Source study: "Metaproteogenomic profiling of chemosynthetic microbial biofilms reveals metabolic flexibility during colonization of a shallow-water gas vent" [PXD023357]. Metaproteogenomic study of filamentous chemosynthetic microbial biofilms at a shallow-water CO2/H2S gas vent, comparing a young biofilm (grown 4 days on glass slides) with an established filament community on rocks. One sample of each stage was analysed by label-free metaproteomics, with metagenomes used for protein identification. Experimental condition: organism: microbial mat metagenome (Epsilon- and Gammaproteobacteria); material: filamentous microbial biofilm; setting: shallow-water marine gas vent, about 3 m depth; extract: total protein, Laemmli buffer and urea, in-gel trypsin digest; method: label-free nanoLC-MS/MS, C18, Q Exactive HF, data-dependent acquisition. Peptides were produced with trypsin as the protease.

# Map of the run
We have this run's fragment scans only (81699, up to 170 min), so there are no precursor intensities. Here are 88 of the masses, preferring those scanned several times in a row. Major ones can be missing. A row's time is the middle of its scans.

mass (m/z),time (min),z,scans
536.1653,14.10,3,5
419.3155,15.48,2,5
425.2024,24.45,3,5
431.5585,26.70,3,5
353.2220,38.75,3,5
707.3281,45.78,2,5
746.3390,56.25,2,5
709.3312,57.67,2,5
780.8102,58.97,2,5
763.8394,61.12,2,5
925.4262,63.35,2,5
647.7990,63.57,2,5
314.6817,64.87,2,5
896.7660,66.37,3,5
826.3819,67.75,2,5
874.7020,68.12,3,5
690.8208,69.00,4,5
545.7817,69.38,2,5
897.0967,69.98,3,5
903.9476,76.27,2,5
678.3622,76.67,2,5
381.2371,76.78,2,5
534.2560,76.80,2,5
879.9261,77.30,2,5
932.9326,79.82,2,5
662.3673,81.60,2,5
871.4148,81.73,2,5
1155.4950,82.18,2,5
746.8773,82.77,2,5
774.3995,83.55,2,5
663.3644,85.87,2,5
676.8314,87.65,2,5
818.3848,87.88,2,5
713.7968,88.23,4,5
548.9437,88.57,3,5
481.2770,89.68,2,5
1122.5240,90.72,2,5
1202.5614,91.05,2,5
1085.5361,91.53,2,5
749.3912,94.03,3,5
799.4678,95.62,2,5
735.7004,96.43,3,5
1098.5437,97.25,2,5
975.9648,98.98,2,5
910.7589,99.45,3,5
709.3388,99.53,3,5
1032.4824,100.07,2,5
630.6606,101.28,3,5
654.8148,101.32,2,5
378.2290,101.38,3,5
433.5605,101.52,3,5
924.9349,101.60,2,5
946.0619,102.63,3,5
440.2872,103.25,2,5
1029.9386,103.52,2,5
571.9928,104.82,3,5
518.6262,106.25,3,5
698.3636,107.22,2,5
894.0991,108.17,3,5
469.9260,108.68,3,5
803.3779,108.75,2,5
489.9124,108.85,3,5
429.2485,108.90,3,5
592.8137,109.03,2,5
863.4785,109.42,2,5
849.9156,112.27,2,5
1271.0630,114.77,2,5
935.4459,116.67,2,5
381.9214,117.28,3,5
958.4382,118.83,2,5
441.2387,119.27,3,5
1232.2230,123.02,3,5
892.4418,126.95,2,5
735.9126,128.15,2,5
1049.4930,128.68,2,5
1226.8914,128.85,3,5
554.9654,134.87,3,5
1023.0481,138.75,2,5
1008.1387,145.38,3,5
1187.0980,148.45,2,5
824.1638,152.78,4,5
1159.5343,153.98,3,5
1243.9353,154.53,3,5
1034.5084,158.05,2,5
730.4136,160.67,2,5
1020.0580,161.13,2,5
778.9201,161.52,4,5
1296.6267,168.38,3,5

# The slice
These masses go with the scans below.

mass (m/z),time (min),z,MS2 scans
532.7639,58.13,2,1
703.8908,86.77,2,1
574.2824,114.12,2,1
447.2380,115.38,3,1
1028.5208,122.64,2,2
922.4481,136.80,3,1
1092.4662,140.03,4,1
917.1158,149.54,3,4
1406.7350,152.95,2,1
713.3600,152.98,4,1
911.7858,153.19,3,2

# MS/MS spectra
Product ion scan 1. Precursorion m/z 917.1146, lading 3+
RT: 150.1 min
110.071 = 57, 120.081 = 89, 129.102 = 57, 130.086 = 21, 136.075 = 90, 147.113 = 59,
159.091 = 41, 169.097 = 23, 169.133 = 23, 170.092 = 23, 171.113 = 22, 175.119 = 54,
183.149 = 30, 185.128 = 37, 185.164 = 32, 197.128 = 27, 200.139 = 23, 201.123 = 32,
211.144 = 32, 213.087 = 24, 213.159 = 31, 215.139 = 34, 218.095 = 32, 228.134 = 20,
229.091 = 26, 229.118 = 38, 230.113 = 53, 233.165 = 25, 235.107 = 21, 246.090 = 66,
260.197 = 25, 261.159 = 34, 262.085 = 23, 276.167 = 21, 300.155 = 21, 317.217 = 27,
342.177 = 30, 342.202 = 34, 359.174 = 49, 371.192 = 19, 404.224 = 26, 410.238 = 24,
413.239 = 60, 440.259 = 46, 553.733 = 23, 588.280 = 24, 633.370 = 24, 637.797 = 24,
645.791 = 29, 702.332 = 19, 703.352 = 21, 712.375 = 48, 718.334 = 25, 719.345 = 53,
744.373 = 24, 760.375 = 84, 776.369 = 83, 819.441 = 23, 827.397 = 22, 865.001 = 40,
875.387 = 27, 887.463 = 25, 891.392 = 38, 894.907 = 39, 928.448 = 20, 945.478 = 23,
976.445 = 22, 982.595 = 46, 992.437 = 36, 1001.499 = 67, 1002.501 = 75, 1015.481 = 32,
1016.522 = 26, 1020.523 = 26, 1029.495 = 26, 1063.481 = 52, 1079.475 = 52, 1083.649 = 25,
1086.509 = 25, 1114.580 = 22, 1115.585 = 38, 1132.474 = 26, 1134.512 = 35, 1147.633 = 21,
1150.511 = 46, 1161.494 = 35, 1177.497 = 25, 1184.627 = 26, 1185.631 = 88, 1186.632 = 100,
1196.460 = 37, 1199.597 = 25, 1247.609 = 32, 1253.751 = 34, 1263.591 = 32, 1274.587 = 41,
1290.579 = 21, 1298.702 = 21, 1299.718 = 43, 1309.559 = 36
Putative peptide: NMITGAAQM[Oxidation]DGAILVIASTDGPMAQTR
Confidence in the match: 60%
Runners-up: NMITGAAQMDGAILVIASTDGPM[Oxidation]AQTR (35%)
The fragments leave the site open.
Identified fragments for the leading candidate:
y1	175.119
y2	276.167
y3	404.224
y6	703.352
y7	760.375
y9	976.445
y10	1063.481
y11	1134.512
y12	1247.609
b2	246.090
b3	359.174
b6	588.280
b12	1177.497
b13	1290.579
a2	218.095

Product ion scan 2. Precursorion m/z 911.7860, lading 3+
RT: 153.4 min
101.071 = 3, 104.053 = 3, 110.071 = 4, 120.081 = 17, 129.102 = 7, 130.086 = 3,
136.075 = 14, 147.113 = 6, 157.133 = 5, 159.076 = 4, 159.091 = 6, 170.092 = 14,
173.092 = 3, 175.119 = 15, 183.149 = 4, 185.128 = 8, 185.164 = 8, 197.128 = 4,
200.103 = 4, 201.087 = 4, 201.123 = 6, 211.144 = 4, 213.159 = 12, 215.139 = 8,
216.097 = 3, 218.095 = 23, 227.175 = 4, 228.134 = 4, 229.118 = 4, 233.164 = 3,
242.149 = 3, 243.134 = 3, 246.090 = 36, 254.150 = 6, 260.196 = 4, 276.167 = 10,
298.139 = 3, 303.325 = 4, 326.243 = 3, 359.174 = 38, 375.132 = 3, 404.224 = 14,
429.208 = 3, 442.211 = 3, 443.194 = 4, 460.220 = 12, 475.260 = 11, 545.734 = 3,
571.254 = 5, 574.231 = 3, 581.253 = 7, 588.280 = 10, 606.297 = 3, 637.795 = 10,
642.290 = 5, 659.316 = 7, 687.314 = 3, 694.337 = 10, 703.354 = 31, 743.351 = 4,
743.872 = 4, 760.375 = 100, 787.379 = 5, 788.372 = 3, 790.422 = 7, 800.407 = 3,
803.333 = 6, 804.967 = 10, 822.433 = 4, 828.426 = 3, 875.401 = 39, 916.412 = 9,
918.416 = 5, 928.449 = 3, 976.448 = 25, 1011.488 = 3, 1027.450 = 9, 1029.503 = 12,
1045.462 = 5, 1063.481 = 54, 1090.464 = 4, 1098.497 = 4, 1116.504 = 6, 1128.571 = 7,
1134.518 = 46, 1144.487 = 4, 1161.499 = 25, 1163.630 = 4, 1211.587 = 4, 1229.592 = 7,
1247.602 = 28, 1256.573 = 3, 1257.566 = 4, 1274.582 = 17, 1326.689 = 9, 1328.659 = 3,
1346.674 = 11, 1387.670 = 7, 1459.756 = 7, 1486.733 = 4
Putative peptide: NMITGAAQMDGAILVIASTDGPMAQTR
Confidence in the match: 99%
Identified fragments:
y1	175.119
y2	276.167
y3	404.224
y4	475.260
y5	606.297
y6	703.354
y7	760.375
y8	875.401
y9	976.448
y10	1063.481
y11	1134.518
y12	1247.602
y13	1346.674
y14	1459.756
b2	246.090
b3	359.174
b4	460.220
b6	588.280
b7	659.316
b8	787.379
b9	918.416
b11	1090.464
b12	1161.499
b13	1274.582
b14	1387.670
b15	1486.733
y7-NH3	743.351
y10-H2O	1045.462
y11-H2O	1116.504
y12-H2O	1229.592
y13-H2O	1328.659
y20-NH3(2+)	1029.503
b4-H2O	442.211
b4-NH3	443.194
b6-NH3	571.254
b7-NH3	642.290
b13-H2O	1256.573
b13-NH3	1257.566
a2	218.095
internal AI-CO	157.133
internal TG	159.076
internal AI	185.128
internal LV-CO	185.164
internal IT-H2O	197.128
internal AQ	200.103
internal LV	213.159
internal IT	215.139
internal IL	227.175
internal GAI	242.149
internal ILV	326.243
internal QMD	375.132
imm Q	101.071
imm M	104.053

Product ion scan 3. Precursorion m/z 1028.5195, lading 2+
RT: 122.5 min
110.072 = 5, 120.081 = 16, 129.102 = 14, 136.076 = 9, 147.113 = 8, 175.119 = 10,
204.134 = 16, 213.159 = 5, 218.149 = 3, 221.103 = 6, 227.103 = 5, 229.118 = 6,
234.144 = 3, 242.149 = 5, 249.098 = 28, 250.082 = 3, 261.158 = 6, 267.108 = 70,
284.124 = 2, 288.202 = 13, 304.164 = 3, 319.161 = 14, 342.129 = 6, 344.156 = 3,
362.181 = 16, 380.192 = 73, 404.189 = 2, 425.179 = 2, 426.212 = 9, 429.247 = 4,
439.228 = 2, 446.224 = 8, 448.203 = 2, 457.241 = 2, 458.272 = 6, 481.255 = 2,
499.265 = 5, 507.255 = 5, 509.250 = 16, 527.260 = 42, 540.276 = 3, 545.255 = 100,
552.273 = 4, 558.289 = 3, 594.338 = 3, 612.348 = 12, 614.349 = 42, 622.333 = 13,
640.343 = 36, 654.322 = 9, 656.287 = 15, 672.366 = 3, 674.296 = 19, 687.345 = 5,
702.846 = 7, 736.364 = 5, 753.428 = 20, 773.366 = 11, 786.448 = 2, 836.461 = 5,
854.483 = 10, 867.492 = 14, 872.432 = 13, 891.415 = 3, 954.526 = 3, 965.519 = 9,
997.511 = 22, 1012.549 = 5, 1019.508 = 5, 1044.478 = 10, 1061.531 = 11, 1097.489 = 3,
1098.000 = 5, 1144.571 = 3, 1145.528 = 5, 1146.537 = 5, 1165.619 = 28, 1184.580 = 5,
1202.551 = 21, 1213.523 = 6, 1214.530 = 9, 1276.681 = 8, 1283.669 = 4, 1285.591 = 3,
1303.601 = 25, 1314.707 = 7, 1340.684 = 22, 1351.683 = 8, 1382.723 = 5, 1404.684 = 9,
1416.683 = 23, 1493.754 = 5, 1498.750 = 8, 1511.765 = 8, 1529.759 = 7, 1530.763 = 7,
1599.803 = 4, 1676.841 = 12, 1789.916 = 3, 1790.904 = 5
Putative peptide: EHIFILTGTGDVVEPEDGK
Confidence in the match: 99%
Identified fragments:
y1	147.113
y2	204.134
y3	319.161
y4	448.203
y5	545.255
y6	674.296
y7	773.366
y8	872.432
y10	1044.478
y11	1145.528
y12	1202.551
y13	1303.601
y14	1416.683
y15	1529.759
y16	1676.841
y17	1789.916
b2	267.108
b3	380.192
b4	527.260
b5	640.343
b6	753.428
b7	854.483
b9	1012.549
b12	1283.669
b13	1382.723
b14	1511.765
y1-H2O	129.102
y6-H2O	656.287
y13-H2O	1285.591
b2-H2O	249.098
b3-H2O	362.181
b4-H2O	509.250
b5-H2O	622.333
b7-H2O	836.461
b14-H2O	1493.754
a4	499.265
a5	612.348
prec-H2O(2+)	1019.508
internal EP	227.103
internal VE	229.118
internal IF	261.158
internal PED	342.129
imm H	110.072
imm F	120.081
y11+i	1146.537
y15+i	1530.763

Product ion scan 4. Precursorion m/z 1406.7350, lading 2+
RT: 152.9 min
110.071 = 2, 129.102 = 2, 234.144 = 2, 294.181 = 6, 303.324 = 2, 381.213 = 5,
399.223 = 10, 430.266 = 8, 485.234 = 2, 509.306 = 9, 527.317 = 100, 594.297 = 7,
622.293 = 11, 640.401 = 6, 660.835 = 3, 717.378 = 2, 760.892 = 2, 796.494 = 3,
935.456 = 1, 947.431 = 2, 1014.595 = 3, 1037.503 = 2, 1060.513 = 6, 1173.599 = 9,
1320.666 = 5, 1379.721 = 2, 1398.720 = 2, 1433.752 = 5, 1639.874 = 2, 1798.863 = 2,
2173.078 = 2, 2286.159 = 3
Putative peptide: DLQAGHPNNIIFLSYDAFGVIPPVSK
Confidence in the match: 99%
Identified fragments:
y2	234.144
y4	430.266
y5	527.317
y6	640.401
y8	796.494
y10	1014.595
y13	1379.721
y15	1639.874
b5	485.234
b6	622.293
b9	947.431
b10	1060.513
b11	1173.599
b12	1320.666
b13	1433.752
b13(2+)	717.378
b14(2+)	760.892
b16	1798.863
b17(2+)	935.456
b19(2+)	1037.503
b20	2173.078
b21	2286.159
y1-H2O	129.102
y5-H2O	509.306
a6	594.297
internal PPV	294.181
internal PPVS	381.213
imm H	110.071

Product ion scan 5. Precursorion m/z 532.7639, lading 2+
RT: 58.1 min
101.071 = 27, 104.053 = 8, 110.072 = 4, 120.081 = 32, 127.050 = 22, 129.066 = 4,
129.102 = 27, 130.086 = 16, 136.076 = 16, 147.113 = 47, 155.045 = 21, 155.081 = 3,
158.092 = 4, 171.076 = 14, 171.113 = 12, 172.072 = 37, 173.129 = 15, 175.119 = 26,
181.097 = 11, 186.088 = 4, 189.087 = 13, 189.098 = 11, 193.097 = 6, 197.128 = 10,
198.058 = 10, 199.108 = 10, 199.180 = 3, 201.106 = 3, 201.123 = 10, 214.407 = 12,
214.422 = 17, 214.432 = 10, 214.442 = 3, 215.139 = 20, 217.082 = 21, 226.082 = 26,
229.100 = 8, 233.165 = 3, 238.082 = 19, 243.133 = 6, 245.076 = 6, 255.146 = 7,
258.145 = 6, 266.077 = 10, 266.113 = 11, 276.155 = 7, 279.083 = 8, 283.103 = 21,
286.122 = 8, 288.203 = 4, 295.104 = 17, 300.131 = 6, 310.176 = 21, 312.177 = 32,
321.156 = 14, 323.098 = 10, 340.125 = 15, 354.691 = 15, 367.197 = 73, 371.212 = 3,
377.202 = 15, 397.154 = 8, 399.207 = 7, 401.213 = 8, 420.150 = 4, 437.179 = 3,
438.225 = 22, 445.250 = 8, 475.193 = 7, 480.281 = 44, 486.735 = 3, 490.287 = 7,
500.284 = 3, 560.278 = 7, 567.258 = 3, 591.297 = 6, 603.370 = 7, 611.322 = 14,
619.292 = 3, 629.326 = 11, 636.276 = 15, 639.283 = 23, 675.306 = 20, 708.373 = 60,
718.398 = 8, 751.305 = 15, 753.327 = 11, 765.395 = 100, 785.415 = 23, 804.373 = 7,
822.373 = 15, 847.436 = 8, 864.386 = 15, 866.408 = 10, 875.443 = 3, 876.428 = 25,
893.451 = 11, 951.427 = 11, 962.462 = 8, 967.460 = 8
Putative peptide: GNQGPMLGYK
Confidence in the match: 99%
Identified fragments:
y1	147.113
y2	310.176
y3	367.197
y4	480.281
y5	611.322
y6	708.373
y6(2+)	354.691
y7	765.395
y8	893.451
b2	172.072
b3	300.131
y1-H2O	129.102
y1-NH3	130.086
y8-NH3	876.428
b2-NH3	155.045
b3-NH3	283.103
b4-NH3	340.125
b5-NH3	437.179
internal GPM	286.122
internal GPML	399.207
imm Q	101.071
imm M	104.053
imm Y	136.076

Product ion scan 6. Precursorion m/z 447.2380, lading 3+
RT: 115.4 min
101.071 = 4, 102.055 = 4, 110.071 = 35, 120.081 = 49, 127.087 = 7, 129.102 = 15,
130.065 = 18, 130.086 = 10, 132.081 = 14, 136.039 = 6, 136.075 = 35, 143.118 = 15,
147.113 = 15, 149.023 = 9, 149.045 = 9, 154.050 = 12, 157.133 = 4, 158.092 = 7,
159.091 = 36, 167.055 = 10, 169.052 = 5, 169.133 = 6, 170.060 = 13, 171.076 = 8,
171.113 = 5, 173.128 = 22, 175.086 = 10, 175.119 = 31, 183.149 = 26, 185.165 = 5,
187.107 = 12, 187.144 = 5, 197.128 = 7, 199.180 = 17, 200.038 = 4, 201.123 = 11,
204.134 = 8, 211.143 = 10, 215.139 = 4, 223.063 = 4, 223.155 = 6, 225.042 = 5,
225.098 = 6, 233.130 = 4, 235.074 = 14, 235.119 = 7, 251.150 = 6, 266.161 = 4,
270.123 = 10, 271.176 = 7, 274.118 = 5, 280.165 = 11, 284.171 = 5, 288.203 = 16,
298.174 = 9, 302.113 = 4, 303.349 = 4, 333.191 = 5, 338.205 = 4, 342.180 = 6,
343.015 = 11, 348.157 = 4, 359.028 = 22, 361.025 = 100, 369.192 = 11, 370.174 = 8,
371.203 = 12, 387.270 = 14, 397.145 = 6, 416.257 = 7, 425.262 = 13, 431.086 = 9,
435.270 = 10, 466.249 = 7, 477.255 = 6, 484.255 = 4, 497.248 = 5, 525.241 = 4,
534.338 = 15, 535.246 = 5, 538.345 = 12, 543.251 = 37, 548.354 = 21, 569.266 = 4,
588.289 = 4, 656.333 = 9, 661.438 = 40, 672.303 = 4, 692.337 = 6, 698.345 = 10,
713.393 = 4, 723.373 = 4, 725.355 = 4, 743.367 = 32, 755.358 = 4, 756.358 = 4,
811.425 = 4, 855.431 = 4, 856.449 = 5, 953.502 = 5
Putative peptide: WTVPLSLGDSHK
Confidence in the match: 99%
Identified fragments:
y1	147.113
y2	284.171
y3	371.203
y5	543.251
y6	656.333
y7	743.367
y8	856.449
y9	953.502
y9(2+)	477.255
b4	484.255
y1-H2O	129.102
y1-NH3	130.086
y2-H2O	266.161
y5-H2O	525.241
y7-H2O	725.355
b2-H2O	270.123
b3-H2O	369.192
b4-H2O	466.249
b11-H2O(2+)	588.289
internal TVP-H2O	280.165
internal TVP	298.174
internal GDSH	397.145
imm H	110.071
imm W	159.091

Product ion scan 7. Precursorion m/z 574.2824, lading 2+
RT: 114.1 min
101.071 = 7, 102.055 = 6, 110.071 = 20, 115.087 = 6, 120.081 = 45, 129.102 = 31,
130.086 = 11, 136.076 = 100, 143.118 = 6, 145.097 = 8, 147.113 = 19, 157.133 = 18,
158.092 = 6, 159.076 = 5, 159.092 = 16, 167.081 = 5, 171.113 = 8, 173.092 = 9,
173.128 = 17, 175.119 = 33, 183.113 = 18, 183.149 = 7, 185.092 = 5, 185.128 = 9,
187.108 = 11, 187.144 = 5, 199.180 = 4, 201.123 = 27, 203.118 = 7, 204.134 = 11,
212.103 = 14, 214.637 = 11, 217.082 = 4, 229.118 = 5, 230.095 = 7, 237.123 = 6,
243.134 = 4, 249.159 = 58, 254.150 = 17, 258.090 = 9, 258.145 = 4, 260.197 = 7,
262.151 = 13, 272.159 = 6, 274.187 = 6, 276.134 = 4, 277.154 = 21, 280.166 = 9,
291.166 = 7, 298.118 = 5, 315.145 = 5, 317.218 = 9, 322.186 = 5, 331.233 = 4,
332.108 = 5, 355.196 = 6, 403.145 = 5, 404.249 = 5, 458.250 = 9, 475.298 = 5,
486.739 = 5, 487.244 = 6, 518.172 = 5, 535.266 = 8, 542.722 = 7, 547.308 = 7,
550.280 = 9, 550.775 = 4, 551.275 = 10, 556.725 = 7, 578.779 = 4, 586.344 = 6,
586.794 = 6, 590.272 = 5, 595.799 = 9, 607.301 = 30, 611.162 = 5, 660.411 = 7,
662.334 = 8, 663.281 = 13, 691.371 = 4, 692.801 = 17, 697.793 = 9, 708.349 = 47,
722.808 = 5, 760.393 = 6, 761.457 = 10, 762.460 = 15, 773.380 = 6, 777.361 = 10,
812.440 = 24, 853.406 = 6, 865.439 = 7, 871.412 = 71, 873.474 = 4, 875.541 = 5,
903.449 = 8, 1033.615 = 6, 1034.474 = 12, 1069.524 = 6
Putative peptide: LYYTGPMFR
Confidence in the match: 95%
Identified fragments:
y1	175.119
y2	322.186
y4	550.280
y5	607.301
y6	708.349
y7	871.412
y8	1034.474
b2	277.154
y1-NH3	158.092
y5-NH3	590.272
y7-H2O	853.406
a2	249.159
imm F	120.081
imm Y	136.076

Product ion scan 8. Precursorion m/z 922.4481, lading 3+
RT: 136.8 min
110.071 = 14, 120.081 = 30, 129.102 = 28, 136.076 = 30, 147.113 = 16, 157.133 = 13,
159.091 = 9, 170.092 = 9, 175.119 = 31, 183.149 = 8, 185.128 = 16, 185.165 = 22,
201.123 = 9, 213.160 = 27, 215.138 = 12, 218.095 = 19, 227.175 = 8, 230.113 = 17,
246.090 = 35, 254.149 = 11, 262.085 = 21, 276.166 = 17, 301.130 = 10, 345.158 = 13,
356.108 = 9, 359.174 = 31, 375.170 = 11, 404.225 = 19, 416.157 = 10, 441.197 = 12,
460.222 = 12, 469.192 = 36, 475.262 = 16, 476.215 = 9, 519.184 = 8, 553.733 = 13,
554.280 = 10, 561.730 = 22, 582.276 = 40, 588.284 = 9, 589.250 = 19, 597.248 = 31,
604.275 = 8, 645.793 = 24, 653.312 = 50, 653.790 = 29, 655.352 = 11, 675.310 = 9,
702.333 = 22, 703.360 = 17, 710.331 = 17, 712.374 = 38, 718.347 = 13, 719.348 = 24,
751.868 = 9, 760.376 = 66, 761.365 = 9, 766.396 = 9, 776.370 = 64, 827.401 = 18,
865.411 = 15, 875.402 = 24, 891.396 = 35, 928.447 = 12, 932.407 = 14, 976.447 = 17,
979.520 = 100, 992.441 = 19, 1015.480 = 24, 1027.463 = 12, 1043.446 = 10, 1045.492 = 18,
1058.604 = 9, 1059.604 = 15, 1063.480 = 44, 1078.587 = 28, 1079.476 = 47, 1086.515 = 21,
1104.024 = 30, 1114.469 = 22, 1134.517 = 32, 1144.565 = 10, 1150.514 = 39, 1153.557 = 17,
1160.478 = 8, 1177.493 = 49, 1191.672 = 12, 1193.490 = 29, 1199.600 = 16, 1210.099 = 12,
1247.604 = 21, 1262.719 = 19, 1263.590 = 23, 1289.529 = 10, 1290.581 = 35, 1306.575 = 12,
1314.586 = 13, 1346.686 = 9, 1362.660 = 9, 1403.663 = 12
Compared with scan 2, the neutral mass is about 31.99 Da heavier. Shared peaks include scan 2's y1, y2, y3 and y4.
Putative peptide: NM[Oxidation]ITGAAQMDGAILVIASTDGPM[Oxidation]AQTR
Confidence in the match: 85%
Runners-up: NMITGAAQM[Oxidation]DGAILVIASTDGPM[Oxidation]AQTR (15%)
The fragments leave the site open.
Identified fragments for the leading candidate:
y1	175.119
y2	276.166
y3	404.225
y4	475.262
y6	719.348
y7	776.370
y8	891.396
y9	992.441
y10	1079.476
y11	1150.514
y12	1263.590
y13	1362.660
b2	262.085
b3	375.170
b4	476.215
b6	604.275
b7	675.310
b12	1177.493
b13	1290.581
b14	1403.663
y6-CH4SO	655.352
y7-CH4SO	712.374
y8-CH4SO	827.401
y9-CH4SO	928.447
y10-CH4SO	1015.480
y11-CH4SO	1086.515
y12-CH4SO	1199.600
b12-NH3	1160.478
internal TGA	230.113

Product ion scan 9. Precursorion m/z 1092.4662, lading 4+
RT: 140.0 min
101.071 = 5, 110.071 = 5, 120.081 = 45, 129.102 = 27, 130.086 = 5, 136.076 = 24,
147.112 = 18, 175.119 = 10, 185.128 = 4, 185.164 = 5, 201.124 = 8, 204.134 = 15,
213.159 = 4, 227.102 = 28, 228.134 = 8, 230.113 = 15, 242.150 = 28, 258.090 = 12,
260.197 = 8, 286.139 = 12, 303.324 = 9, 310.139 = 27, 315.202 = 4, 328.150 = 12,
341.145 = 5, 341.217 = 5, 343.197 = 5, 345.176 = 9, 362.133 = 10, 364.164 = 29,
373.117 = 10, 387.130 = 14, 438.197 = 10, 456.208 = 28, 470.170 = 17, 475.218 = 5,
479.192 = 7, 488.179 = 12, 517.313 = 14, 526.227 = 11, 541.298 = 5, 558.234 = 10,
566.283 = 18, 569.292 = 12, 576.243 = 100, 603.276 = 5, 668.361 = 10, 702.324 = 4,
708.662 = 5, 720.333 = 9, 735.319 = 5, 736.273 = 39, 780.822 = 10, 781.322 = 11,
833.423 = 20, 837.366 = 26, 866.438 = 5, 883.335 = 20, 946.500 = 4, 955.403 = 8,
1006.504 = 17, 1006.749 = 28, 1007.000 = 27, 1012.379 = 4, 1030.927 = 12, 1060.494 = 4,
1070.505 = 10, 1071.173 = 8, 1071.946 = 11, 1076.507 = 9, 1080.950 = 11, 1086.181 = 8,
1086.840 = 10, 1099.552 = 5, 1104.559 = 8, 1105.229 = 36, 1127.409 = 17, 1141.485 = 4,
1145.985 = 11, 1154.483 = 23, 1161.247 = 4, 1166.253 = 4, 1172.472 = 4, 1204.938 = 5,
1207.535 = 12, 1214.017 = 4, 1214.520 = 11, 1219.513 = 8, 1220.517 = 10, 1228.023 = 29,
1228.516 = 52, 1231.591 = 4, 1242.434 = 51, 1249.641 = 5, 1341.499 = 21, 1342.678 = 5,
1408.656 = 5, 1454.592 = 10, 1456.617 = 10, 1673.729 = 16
Putative peptide: GDIYKDTYSGHYC[Carbamidomethyl]IPC[Carbamidomethyl]ETFFPETQLVDDEFC[Carbamidomethyl]PDC[Carbamidomethyl]GK as its M+3 isotope
Confidence in the match: 99%
Identified fragments:
y1	147.112
y2	204.134
y3	364.164
y4	479.192
y5	576.243
y6	736.273
y7	883.335
y8	1012.379
y9	1127.409
y10	1242.434
y11	1341.499
y12	1454.592
y16(2+)	955.403
b3	286.139
b13(2+)	780.822
b14	1673.729
b14(2+)	837.366
b18(2+)	1080.950
b19(2+)	1154.483
b20(2+)	1228.023
y1-H2O	129.102
y1-NH3	130.086
y5-H2O	558.234
b11-NH3	1220.517
b18-H2O(2+)	1071.946
b19-NH3(2+)	1145.985
b20-NH3(2+)	1219.513
internal LV-CO	185.164
internal LV	213.159
internal PE	227.102
internal TQ	230.113
internal QL	242.150
internal PC[Carbamidomethyl]	258.090
internal PET-H2O	310.139
internal PET	328.150
internal QLV	341.217
internal TQL	343.197
internal KDT	345.176
internal C[Carbamidomethyl]PD	373.117
internal PC[Carbamidomethyl]E	387.130
internal PETQ	456.208
internal FPET	475.218
internal PC[Carbamidomethyl]ET	488.179
internal PETQL	569.292
internal PETQLV	668.361
imm Q	101.071
imm H	110.071
imm F	120.081
imm Y	136.076
b13(2+)+i	781.322
b20(2+)+i	1228.516

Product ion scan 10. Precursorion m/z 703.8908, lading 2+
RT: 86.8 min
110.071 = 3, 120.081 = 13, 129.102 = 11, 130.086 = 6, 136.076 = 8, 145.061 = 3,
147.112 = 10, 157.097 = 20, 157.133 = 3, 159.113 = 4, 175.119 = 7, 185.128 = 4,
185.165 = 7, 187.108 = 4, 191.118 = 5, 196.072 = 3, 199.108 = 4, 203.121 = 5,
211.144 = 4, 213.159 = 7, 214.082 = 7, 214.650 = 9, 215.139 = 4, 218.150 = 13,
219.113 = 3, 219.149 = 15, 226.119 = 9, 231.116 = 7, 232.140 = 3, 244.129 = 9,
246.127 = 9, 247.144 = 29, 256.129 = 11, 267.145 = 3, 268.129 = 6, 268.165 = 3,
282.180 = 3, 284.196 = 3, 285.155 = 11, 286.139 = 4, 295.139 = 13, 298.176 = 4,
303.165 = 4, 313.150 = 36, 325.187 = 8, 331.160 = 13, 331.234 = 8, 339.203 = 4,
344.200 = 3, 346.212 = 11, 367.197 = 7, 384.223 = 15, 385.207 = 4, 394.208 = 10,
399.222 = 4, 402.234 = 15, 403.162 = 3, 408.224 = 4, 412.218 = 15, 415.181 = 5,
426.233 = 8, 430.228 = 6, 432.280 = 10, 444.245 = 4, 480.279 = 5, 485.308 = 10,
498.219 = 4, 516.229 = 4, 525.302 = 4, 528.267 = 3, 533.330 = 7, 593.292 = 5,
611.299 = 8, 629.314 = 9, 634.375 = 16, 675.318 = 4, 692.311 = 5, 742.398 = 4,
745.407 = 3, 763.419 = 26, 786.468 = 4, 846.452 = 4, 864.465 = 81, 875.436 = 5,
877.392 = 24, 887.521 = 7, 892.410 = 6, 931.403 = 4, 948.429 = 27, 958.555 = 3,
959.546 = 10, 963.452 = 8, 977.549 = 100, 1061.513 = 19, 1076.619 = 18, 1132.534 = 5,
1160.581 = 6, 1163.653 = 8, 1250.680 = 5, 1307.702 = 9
Putative peptide: VGSSVLTETTTIAK
Confidence in the match: 99%
Identified fragments:
y1	147.112
y2	218.150
y3	331.234
y4	432.280
y5	533.330
y6	634.375
y7	763.419
y8	864.465
y9	977.549
y10	1076.619
y11	1163.653
y12	1250.680
y13	1307.702
b2	157.097
b3	244.129
b4	331.160
b5	430.228
y1-NH3	130.086
y7-H2O	745.407
y8-H2O	846.452
y9-H2O	959.546
b3-H2O	226.119
b4-H2O	313.150
b5-H2O	412.218
b6-H2O	525.302
a2	129.102
a4	303.165
a5	402.234
internal GS	145.061
internal IA-CO	157.133
internal SV-CO	159.113
internal IA	185.128
internal VL-CO	185.165
internal SV	187.108
internal VL	213.159
internal LT	215.139

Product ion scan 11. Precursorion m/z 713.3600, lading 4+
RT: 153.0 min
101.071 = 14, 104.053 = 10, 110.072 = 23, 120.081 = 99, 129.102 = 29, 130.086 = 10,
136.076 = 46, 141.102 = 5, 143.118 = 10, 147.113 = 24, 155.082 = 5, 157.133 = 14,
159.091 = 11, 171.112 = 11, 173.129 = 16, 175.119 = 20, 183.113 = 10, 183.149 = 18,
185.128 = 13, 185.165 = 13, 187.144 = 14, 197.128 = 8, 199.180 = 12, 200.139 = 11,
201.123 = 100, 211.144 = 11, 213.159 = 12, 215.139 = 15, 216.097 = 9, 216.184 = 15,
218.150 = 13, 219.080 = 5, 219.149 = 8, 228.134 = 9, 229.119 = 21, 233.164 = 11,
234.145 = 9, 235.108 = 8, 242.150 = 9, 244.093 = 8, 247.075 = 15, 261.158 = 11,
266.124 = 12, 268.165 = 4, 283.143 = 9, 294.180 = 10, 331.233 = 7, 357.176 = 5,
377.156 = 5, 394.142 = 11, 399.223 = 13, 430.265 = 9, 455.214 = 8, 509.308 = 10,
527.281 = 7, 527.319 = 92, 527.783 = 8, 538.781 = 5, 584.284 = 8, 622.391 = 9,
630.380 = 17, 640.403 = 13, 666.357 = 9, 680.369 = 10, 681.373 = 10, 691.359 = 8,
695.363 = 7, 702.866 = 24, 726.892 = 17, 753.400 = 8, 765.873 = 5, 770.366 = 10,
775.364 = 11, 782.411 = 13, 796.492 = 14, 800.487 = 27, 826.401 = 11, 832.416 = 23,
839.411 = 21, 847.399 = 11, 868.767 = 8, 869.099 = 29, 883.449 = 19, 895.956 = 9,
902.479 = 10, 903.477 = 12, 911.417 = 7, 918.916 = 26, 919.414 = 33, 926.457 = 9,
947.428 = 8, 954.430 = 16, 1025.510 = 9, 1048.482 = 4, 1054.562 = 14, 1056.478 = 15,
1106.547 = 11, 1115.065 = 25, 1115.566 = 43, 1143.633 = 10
Compared with scan 4, this peptide measures about 37.96 Da heavier. The peaks in common include scan 4's b9, y2, y4, y5, y6 and y8. Moved by the same mass, divided by the ion's charge: scan 4's b17(2+) to 954.430, b19(2+) to 1056.478.
Putative peptide: DLQAGHPNNIIFLSYDAFGVIPPVSK, carrying a calcium ion in place of two protons (+37.947 Da) at an undetermined site
Confidence in the match: 90%
Identified fragments:
y1	147.113
y2	234.145
y4	430.265
y5	527.319
y6	640.403
y8	796.492
y11(2+)	584.284
y14(2+)	765.873
y15(2+)	839.411
y16(2+)	895.956
y20(2+)	1115.065
b2	229.119
b3	357.176
b9	947.428
b16(2+)	918.916
b17(2+)	954.430
b19(2+)	1056.478
y1-H2O	129.102
y1-NH3	130.086
y5-H2O	509.308
y6-H2O	622.391
y20-NH3(2+)	1106.547
a2	201.123
internal IP-CO	183.149
internal VI-CO	185.165
internal PV	197.128
internal NI-CO	200.139
internal IP	211.144
internal VI	213.159
internal NI	228.134
internal IF-CO	233.164
internal LQ	242.150
internal IF	261.158
internal AGH	266.124
internal PPV	294.180
imm Q	101.071
imm H	110.072
imm F	120.081
imm Y	136.076
b16(2+)+i	919.414
y20(2+)+i	1115.566

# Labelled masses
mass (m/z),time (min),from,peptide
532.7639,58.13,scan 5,GNQGPMLGYK
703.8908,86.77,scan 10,VGSSVLTETTTIAK
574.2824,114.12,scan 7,LYYTGPMFR
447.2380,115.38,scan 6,WTVPLSLGDSHK
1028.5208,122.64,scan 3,EHIFILTGTGDVVEPEDGK
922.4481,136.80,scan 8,NM[Oxidation]ITGAAQMDGAILVIASTDGPM[Oxidation]AQTR (site uncertain)
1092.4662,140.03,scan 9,GDIYKDTYSGHYC[Carbamidomethyl]IPC[Carbamidomethyl]ETFFPETQLVDDEFC[Carbamidomethyl]PDC[Carbamidomethyl]GK as its M+3 isotope
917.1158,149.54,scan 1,NMITGAAQM[Oxidation]DGAILVIASTDGPMAQTR (site uncertain)
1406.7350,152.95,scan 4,DLQAGHPNNIIFLSYDAFGVIPPVSK
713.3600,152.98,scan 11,"DLQAGHPNNIIFLSYDAFGVIPPVSK, carrying a calcium ion in place of two protons (+37.947 Da) at an undetermined site"
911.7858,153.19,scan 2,NMITGAAQMDGAILVIASTDGPMAQTR